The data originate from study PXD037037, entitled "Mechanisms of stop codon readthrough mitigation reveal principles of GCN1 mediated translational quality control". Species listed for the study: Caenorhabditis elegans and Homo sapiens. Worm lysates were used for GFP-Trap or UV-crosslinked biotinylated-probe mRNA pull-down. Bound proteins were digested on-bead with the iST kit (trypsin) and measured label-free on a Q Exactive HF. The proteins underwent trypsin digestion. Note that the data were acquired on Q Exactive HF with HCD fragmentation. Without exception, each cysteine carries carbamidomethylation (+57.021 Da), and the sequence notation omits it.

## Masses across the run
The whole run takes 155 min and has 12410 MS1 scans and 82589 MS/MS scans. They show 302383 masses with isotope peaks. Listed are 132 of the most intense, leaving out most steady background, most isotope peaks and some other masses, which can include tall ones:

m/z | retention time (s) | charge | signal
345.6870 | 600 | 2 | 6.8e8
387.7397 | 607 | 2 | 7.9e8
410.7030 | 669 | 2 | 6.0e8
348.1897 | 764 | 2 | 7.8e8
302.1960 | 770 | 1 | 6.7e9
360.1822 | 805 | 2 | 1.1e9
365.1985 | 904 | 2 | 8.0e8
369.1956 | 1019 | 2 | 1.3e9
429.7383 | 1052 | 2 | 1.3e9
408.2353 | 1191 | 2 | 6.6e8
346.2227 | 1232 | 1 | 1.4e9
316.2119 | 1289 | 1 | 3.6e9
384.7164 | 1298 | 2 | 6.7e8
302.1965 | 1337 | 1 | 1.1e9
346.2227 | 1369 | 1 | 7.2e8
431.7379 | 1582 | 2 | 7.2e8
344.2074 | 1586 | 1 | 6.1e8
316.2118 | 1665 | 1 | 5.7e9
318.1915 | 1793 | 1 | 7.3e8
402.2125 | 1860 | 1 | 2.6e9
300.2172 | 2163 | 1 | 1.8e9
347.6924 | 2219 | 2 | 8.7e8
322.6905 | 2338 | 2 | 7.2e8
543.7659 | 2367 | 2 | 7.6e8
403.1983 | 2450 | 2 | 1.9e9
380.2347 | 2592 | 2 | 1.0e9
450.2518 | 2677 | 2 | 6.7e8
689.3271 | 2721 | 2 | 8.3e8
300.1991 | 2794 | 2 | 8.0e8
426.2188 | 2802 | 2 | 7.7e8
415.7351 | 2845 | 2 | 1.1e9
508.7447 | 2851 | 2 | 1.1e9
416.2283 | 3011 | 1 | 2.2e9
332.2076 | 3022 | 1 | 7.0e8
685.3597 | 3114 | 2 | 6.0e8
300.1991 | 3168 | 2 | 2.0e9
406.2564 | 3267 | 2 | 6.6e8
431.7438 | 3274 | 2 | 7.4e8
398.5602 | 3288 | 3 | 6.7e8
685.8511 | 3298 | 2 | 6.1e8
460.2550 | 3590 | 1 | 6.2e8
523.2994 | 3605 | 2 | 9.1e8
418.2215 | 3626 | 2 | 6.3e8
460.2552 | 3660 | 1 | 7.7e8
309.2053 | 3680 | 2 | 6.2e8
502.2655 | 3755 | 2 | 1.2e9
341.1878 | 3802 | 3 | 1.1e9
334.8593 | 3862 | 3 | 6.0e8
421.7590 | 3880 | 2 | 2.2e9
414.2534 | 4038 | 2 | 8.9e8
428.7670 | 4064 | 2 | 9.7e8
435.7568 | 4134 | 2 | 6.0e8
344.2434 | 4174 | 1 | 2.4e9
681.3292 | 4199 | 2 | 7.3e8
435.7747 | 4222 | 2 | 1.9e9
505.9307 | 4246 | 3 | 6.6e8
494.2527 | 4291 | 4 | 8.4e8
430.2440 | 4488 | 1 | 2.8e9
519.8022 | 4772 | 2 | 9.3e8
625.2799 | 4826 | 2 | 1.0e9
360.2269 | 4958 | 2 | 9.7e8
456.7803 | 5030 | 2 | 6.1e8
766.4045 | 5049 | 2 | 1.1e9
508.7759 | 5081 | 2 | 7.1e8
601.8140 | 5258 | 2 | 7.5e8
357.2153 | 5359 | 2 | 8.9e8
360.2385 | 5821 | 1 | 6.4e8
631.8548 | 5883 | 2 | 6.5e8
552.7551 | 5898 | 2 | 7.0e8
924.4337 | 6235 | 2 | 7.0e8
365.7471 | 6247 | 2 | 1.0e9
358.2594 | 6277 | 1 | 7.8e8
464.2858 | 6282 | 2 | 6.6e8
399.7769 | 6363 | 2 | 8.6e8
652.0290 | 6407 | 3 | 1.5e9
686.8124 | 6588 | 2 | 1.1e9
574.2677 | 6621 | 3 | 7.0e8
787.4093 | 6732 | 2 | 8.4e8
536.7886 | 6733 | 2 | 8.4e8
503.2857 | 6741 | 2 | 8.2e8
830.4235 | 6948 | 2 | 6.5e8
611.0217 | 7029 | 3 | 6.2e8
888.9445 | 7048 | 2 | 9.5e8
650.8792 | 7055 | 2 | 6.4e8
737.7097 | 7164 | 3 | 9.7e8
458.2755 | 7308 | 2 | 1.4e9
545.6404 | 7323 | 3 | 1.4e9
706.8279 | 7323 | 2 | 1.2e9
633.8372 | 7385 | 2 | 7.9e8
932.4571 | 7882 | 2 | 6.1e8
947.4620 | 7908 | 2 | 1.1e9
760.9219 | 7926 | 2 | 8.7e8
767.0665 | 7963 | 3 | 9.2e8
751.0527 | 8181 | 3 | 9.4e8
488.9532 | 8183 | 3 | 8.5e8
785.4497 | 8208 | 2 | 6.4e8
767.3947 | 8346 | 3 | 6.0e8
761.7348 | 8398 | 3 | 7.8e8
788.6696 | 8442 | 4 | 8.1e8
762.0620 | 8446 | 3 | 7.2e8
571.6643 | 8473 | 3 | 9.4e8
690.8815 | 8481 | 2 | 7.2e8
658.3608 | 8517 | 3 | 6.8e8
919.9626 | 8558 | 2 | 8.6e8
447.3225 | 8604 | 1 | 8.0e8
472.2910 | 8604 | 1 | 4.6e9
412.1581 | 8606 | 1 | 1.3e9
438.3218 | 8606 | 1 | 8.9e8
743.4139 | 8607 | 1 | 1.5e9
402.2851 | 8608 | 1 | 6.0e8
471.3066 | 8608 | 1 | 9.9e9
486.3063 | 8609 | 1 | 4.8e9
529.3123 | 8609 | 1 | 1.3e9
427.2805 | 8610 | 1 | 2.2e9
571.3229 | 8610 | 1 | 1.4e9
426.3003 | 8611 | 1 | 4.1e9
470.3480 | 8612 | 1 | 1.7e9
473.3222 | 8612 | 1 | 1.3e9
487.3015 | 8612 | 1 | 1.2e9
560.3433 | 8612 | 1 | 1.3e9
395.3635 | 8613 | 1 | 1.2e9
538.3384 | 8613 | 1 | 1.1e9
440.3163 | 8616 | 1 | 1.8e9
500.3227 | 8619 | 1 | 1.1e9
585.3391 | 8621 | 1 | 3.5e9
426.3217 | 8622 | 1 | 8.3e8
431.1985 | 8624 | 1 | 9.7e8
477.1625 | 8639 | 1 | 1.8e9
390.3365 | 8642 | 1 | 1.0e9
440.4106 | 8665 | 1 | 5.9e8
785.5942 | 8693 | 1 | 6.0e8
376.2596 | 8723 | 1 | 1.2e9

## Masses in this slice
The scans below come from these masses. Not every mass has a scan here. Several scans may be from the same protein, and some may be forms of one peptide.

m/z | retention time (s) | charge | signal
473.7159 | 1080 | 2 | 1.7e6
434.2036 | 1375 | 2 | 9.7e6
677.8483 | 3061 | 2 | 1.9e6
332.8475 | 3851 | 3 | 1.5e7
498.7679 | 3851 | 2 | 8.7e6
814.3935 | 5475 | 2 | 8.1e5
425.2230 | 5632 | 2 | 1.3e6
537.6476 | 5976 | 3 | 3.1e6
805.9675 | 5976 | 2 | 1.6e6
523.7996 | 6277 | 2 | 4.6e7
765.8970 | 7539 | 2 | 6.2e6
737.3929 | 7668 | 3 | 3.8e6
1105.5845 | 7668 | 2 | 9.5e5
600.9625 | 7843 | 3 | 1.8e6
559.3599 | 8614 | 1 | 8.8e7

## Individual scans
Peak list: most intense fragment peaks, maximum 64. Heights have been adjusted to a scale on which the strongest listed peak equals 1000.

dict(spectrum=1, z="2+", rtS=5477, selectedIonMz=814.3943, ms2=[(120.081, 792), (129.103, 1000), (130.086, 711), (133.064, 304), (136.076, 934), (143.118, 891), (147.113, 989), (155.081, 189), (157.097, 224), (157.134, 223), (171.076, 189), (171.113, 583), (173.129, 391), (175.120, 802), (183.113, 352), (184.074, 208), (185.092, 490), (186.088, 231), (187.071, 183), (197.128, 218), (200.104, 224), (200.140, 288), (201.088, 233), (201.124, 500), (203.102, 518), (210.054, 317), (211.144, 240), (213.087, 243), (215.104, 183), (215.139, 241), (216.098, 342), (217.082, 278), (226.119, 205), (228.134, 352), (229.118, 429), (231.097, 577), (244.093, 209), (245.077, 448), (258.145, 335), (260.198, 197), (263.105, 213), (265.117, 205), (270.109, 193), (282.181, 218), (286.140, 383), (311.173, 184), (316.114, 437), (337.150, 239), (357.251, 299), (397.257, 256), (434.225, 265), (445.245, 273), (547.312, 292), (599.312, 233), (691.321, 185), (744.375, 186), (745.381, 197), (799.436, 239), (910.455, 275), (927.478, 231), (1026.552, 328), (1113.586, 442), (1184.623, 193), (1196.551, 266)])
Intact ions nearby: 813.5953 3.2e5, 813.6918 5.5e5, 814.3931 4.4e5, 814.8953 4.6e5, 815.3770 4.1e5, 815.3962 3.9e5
Top candidate: AVDEAMNSYVIASEK with an M+1 precursor
P(correct): 0.70
From: protein kinase C (pkn-1, A0A4V0ILM7), if the peptide is right
Assignments:
- y1-H2O, 129.103
- y1, 147.113
- imm(Y), 136.076
- a2, 143.118
- y1-NH3, 130.086
- b2, 171.113
- internal DEA, 316.114
- b3, 286.140
- a3, 258.145
- y5, 547.312
- y4, 434.225

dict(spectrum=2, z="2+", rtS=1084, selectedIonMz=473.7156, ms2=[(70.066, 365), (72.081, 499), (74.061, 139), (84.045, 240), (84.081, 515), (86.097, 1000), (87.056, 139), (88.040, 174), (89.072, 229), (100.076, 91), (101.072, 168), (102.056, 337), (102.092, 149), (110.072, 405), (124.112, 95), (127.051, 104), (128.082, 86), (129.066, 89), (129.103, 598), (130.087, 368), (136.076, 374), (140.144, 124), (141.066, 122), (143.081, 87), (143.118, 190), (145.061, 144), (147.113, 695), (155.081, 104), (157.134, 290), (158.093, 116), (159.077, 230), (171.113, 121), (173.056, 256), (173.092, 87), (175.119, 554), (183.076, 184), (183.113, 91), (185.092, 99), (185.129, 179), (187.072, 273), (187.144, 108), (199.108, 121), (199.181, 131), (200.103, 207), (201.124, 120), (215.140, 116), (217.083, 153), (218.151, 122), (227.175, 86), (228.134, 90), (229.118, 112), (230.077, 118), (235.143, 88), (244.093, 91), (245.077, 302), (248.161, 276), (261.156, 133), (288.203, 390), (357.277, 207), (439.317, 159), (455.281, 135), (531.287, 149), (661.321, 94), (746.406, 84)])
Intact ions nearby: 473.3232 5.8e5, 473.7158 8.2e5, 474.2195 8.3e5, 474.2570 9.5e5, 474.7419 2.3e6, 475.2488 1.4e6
Top candidate: DGGGEQDLR
P(correct): 0.99
From: Putative polypeptide N-acetylgalactosaminyltransferase 10 (gly-10, O45947)
Assignments:
- imm(L/I), 86.097
- y1, 175.119
- y2, 288.203
- imm(E), 102.056
- b2, 173.056
- imm(E-H2O), 84.045
- a1, 88.040
- imm(Q), 101.072
- y4, 531.287
- a2, 145.061
- b3, 230.077
- y1-NH3, 158.093
- internal GGE, 244.093

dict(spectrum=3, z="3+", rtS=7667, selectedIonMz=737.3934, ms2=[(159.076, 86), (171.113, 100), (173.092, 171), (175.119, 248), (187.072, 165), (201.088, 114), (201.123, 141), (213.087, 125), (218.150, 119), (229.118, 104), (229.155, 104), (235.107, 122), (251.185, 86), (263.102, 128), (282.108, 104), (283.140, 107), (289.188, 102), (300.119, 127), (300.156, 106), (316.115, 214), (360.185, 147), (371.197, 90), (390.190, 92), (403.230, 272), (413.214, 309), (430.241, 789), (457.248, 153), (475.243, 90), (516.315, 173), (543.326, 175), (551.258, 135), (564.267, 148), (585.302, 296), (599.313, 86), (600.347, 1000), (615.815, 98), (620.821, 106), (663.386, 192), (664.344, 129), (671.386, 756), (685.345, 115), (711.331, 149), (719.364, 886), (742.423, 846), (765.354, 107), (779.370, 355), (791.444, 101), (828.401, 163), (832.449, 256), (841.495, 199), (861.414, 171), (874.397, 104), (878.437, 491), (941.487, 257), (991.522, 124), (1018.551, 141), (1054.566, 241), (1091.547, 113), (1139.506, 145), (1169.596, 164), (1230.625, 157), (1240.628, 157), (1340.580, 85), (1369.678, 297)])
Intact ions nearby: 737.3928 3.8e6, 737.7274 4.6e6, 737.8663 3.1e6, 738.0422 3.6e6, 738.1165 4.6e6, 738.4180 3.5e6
Top candidate: ATQYVHQLIDAEVAAGIPASR
P(correct): 0.99
From: palmitoyl-protein hydrolase (ath-1, A0A061ACY0)
Assignments:
- y6, 600.347
- y8, 742.423
- y4, 430.241
- y7, 671.386
- y4-NH3, 413.214
- b12, 1369.678
- b10++, 585.302
- b8, 941.487
- y1, 175.119
- b9, 1054.566
- internal DAE, 316.115
- y9, 841.495
- y5, 543.326
- b2, 173.092
- internal DA, 187.072
- b10, 1169.596
- b7, 828.401
- b11, 1240.628
- internal ID-CO, 201.123
- b12++, 685.345
- internal AE, 201.088
- b3-H2O, 283.140
- b11++, 620.821
- internal ID, 229.118
- internal AS, 159.076
Probable second peptide in the scan: LGEHNIDVLEGNEQFINAAK (3+, m/z 737.71): b2 171.113, y2 218.150, y3 289.188, b3 300.156, y4 403.230, y5 516.315, b5 551.258, y6 663.386, b6 664.344, b7 779.370, y7 791.444, b8 878.437, b9 991.522, y10 1091.547

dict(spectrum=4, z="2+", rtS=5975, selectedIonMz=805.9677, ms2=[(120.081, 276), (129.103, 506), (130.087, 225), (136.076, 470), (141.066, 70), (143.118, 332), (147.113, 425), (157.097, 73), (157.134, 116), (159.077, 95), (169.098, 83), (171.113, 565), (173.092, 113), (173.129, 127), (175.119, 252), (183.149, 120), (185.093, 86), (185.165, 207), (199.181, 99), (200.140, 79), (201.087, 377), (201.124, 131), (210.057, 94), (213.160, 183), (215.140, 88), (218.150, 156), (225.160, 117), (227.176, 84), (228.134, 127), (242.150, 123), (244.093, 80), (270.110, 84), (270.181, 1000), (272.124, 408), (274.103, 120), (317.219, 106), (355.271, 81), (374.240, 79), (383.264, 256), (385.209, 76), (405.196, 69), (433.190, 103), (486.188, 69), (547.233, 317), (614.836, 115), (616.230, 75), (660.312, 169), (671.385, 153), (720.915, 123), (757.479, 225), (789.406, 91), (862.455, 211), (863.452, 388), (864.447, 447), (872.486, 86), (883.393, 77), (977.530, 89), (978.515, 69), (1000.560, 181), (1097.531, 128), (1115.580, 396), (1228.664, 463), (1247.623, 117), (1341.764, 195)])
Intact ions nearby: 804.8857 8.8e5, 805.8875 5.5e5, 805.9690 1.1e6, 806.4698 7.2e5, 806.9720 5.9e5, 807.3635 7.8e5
Top candidate: GIVILDQDGNRVLAK
P(correct): 0.99
From: Probable coatomer subunit zeta (copz-1, O17901)
Assignments:
- b3, 270.181
- b2, 171.113
- y1-H2O, 129.103
- y11, 1228.664
- y1, 147.113
- y10, 1115.580
- a2, 143.118
- b4, 383.264
- y1-NH3, 130.087
- y7, 757.479
- internal IV-CO, 185.165
- y12, 1341.764
- internal IV, 213.160
- y9, 1000.560
- y2, 218.150
- y12++, 671.385
- y2-NH3, 201.124
- y13++, 720.915
- y11++, 614.836
- internal IL-CO, 199.181
- y8, 872.486
- internal IL, 227.176
- a4, 355.271
- internal DQ, 244.093
- y2-H2O, 200.140

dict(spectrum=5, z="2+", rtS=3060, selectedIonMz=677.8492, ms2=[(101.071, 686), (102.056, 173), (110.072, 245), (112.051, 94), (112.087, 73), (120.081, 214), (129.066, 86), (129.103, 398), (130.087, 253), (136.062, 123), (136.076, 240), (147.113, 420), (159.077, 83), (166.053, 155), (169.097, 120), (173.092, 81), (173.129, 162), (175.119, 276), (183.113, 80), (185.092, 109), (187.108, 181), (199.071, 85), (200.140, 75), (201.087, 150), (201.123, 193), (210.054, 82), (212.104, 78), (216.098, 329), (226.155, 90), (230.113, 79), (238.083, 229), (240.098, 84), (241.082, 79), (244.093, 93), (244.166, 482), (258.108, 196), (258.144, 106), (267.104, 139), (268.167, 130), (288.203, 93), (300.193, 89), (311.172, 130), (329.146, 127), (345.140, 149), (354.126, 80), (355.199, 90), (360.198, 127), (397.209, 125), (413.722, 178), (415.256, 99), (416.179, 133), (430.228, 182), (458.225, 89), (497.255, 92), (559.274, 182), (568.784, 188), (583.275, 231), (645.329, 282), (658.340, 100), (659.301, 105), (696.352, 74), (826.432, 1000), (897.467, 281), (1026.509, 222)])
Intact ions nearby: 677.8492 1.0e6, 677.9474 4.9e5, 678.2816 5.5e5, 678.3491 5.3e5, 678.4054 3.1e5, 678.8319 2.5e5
Top candidate: LSQEAPAVEGEPK
P(correct): 0.99
From: protein kinase C (pkn-1, A0A4V0ILM7)
Assignments:
- y8, 826.432
- imm(Q), 101.071
- y2, 244.166
- y1, 147.113
- y1-H2O, 129.103
- y9, 897.467
- y1-NH3, 130.087
- internal PAVEGE, 583.275
- y10, 1026.509
- b2, 201.123
- y11-H2O++, 568.784
- y5, 559.274
- y4, 430.228
- y8++, 413.722
- imm(E), 102.056
- a2, 173.129
- internal SQE, 345.140
- internal SQEA, 416.179
- internal PAV, 268.167
- b3-H2O, 311.172
- internal QEA, 329.146
- internal PAVE, 397.209
- y6, 658.340
- y3-H2O, 355.199
- y2-H2O, 226.155
- b4, 458.225
- b2-H2O, 183.113

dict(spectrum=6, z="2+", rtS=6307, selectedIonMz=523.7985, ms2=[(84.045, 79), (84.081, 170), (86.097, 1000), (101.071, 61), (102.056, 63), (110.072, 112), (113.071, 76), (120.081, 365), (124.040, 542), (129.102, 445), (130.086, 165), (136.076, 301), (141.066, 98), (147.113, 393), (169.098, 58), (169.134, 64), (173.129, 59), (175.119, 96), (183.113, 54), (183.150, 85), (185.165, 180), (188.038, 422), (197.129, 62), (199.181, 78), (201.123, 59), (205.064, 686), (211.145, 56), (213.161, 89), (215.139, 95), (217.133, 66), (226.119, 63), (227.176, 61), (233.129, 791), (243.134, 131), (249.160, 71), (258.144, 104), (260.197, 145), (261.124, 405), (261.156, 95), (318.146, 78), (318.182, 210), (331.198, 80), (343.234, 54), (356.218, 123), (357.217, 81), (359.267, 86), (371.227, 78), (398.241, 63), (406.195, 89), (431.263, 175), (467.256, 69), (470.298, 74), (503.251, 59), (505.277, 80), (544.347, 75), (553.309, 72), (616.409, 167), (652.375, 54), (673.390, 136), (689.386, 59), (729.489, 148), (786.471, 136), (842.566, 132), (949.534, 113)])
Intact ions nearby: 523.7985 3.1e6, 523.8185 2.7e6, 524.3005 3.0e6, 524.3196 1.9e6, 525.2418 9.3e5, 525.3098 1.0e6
Top candidate: PYIELLGNK
P(correct): 0.99
From: Ribosomal RNA processing protein 1 homolog (rrp-1, Q18674)
Assignments:
- imm(L/I), 86.097
- a2, 233.129
- y1-H2O, 129.102
- b2, 261.124
- y1, 147.113
- imm(Y), 136.076
- y3, 318.182
- y4, 431.263
- imm(K-NH3), 84.081
- y1-NH3, 130.086
- y6, 673.390
- y7, 786.471
- internal IEL, 356.218
- y8, 949.534
- y2, 261.156
- internal YIE, 406.195
- imm(E-H2O), 84.045
- y5, 544.347
- imm(E), 102.056
- internal LLGN, 398.241
- b4, 503.251

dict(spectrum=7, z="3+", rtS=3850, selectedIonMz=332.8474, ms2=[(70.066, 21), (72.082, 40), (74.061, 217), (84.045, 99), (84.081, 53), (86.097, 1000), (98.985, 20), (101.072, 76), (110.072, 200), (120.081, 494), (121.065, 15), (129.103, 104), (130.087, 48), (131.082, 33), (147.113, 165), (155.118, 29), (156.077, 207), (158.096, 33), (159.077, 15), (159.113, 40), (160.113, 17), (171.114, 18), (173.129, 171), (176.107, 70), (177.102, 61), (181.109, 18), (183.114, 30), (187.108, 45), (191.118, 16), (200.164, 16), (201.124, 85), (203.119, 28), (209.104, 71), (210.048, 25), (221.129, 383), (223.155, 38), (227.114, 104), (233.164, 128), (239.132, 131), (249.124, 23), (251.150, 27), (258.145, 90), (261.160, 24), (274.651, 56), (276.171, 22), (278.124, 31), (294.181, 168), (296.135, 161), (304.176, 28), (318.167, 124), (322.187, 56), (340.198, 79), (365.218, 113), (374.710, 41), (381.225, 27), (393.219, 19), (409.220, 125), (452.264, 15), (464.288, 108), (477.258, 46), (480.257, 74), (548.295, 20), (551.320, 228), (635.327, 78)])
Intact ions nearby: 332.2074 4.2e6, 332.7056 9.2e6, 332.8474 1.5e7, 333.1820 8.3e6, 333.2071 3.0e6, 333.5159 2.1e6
Top candidate: TFLSAHIAH
P(correct): 0.99
From: palmitoyl-protein hydrolase (ath-1, A0A061ACY0)
Assignments:
- imm(L/I), 86.097
- imm(F), 120.081
- a2, 221.129
- a1, 74.061
- y1, 156.077
- imm(H), 110.072
- internal LS-CO, 173.129
- internal SAH, 296.135
- y4++, 239.132
- internal FL-CO, 233.164
- internal LSAH, 409.220
- y6++, 318.167
- y2, 227.114
- internal LS, 201.124
- y3, 340.198
- y6, 635.327
- y2-H2O, 209.104
- y5++, 274.651
- y3-H2O, 322.187
- y4, 477.258
- y7++, 374.710
- internal HI-CO, 223.155
- internal SA-CO, 131.082
- internal SAH-H2O, 278.124
- internal LS-H2O, 183.114
- internal HI, 251.150
- internal FL, 261.160
- b2, 249.124
- y5, 548.295
- internal SA, 159.077

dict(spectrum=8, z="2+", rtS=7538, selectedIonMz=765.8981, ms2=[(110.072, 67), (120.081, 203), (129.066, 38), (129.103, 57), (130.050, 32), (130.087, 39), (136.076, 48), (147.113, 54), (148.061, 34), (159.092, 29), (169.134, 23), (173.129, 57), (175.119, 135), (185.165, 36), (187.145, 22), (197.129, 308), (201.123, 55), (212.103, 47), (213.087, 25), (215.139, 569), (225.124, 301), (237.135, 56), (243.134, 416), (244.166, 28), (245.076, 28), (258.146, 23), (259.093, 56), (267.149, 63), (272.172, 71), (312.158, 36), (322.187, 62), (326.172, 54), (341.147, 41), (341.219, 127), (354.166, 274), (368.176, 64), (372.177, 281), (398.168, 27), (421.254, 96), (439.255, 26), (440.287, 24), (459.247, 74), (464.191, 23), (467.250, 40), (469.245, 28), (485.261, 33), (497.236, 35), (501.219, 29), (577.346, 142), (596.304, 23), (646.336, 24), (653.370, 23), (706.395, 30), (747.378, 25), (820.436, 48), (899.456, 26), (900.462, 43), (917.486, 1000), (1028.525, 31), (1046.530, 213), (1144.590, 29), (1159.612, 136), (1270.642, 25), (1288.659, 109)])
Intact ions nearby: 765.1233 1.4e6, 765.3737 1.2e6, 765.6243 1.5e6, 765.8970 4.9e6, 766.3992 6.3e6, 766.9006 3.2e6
Top candidate: EIELEPNEGVVFR
P(correct): 0.99
From: Glycosyl hydrolase family 13 catalytic domain-containing protein (atgp-2, O45298)
Assignments:
- y8, 917.486
- a2, 215.139
- b2, 243.134
- b2-H2O, 225.124
- b3, 372.177
- b3-H2O, 354.166
- y9, 1046.530
- imm(F), 120.081
- y5, 577.346
- y10, 1159.612
- y1, 175.119
- y11, 1288.659
- y3, 421.254
- y8++, 459.247
- y2, 322.187
- y7, 820.436
- internal PN, 212.103
- y8-NH3, 900.462
- internal EPN, 341.147
- b4-H2O, 467.250
- internal PNEGV, 497.236
- b4, 485.261
- y9-H2O, 1028.525
- y6, 706.395
- internal PNEG, 398.168
- y11-H2O, 1270.642
- internal PNEGVV, 596.304

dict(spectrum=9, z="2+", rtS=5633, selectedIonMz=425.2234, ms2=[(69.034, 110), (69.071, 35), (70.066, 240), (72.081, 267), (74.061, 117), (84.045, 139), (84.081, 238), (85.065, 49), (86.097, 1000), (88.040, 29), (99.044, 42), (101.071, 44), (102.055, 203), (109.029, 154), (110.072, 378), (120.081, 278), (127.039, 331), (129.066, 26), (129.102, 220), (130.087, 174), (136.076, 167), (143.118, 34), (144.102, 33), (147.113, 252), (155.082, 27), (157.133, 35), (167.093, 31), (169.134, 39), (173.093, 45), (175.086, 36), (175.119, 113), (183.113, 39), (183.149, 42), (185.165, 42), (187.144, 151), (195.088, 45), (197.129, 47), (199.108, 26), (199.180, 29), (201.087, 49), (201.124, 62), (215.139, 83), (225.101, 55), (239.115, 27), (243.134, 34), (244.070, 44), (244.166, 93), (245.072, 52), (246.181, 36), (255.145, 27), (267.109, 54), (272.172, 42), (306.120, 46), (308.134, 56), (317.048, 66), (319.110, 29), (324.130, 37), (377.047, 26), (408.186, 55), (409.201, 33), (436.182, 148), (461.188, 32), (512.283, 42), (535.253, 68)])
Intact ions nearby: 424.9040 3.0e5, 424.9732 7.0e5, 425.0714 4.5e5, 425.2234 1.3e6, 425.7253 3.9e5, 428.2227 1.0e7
Top candidate: no confident match

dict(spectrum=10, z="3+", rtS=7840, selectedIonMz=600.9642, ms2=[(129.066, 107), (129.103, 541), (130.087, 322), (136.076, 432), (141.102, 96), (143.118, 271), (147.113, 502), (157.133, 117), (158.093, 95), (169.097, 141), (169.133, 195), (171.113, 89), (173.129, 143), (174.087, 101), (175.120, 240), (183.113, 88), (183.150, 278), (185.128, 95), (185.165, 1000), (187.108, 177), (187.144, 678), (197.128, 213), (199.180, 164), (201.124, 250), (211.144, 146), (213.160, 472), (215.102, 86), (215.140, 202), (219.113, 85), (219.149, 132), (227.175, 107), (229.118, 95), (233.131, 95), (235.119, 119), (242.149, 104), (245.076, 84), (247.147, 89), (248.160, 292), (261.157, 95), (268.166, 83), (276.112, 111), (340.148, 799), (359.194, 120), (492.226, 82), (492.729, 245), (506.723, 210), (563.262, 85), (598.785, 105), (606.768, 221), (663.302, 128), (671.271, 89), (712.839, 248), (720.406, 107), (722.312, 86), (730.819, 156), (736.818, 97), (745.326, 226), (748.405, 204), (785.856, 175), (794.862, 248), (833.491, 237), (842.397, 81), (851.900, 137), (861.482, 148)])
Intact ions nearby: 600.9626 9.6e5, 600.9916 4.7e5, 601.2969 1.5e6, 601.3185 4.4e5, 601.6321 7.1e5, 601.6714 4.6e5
Top candidate: VLVASNFNEIALDETK + a calcium ion in place of two protons (+37.947 Da) (site open)
P(correct): 0.40
From: Protein disulfide-isomerase 1 (pdi-1, Q17967), if the peptide is right
Assignments:
- a2, 185.165
- y1-H2O, 129.103
- y1, 147.113
- b2, 213.160
- y1-NH3, 130.087
- y2, 248.160
- y14++, 794.862
- y13++, 745.326
- y14-H2O++, 785.856
- y3-H2O, 359.194
- y13-NH3++, 736.818
- y4, 492.226
- y15-H2O++, 842.397

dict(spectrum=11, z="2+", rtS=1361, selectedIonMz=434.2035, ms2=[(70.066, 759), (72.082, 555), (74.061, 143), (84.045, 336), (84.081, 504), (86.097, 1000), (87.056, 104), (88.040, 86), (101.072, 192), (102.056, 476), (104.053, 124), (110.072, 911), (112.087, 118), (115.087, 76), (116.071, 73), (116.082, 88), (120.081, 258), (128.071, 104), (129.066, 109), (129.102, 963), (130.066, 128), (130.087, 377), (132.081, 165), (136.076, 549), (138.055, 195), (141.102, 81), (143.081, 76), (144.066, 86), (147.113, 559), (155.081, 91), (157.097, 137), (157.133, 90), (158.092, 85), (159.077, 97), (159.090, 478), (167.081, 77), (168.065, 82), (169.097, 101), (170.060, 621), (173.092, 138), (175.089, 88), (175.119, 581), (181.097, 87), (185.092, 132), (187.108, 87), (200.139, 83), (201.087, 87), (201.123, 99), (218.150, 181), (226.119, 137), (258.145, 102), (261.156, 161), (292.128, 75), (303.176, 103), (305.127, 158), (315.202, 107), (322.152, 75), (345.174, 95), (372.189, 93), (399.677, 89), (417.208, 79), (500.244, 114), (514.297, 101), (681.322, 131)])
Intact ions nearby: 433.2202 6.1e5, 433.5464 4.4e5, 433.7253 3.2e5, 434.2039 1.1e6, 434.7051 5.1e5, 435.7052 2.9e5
Top candidate: not identified

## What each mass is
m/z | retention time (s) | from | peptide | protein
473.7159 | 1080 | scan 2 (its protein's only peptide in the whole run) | DGGGEQDLR | gly-10 (rests on one peptide)
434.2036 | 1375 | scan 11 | unknown | -
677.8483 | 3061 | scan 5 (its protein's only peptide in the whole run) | LSQEAPAVEGEPK | pkn-1 (rests on one peptide)
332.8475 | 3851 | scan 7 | TFLSAHIAH | ath-1
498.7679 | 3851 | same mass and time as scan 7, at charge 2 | TFLSAHIAH | ath-1
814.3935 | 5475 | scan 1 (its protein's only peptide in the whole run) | AVDEAMNSYVIASEK with an M+1 precursor (uncertain) | pkn-1, if the peptide is right (rests on one peptide)
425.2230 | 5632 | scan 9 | unknown | -
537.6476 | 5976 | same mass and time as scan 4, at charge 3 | GIVILDQDGNRVLAK | copz-1
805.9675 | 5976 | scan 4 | GIVILDQDGNRVLAK | copz-1
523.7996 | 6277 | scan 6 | PYIELLGNK | rrp-1
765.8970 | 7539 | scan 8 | EIELEPNEGVVFR | atgp-2
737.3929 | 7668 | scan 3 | ATQYVHQLIDAEVAAGIPASR | ath-1
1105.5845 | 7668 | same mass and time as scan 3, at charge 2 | ATQYVHQLIDAEVAAGIPASR | ath-1
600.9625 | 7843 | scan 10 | VLVASNFNEIALDETK plus a calcium ion in place of two protons (+37.947 Da), site not determined (only a guess) | pdi-1, if the peptide is right
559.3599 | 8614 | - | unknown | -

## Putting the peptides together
- Scans 3 and 7: 2 peptides of palmitoyl-protein hydrolase (ath-1, A0A061ACY0). These scans cover residues 172-192 and 296-304 of its 304 residues.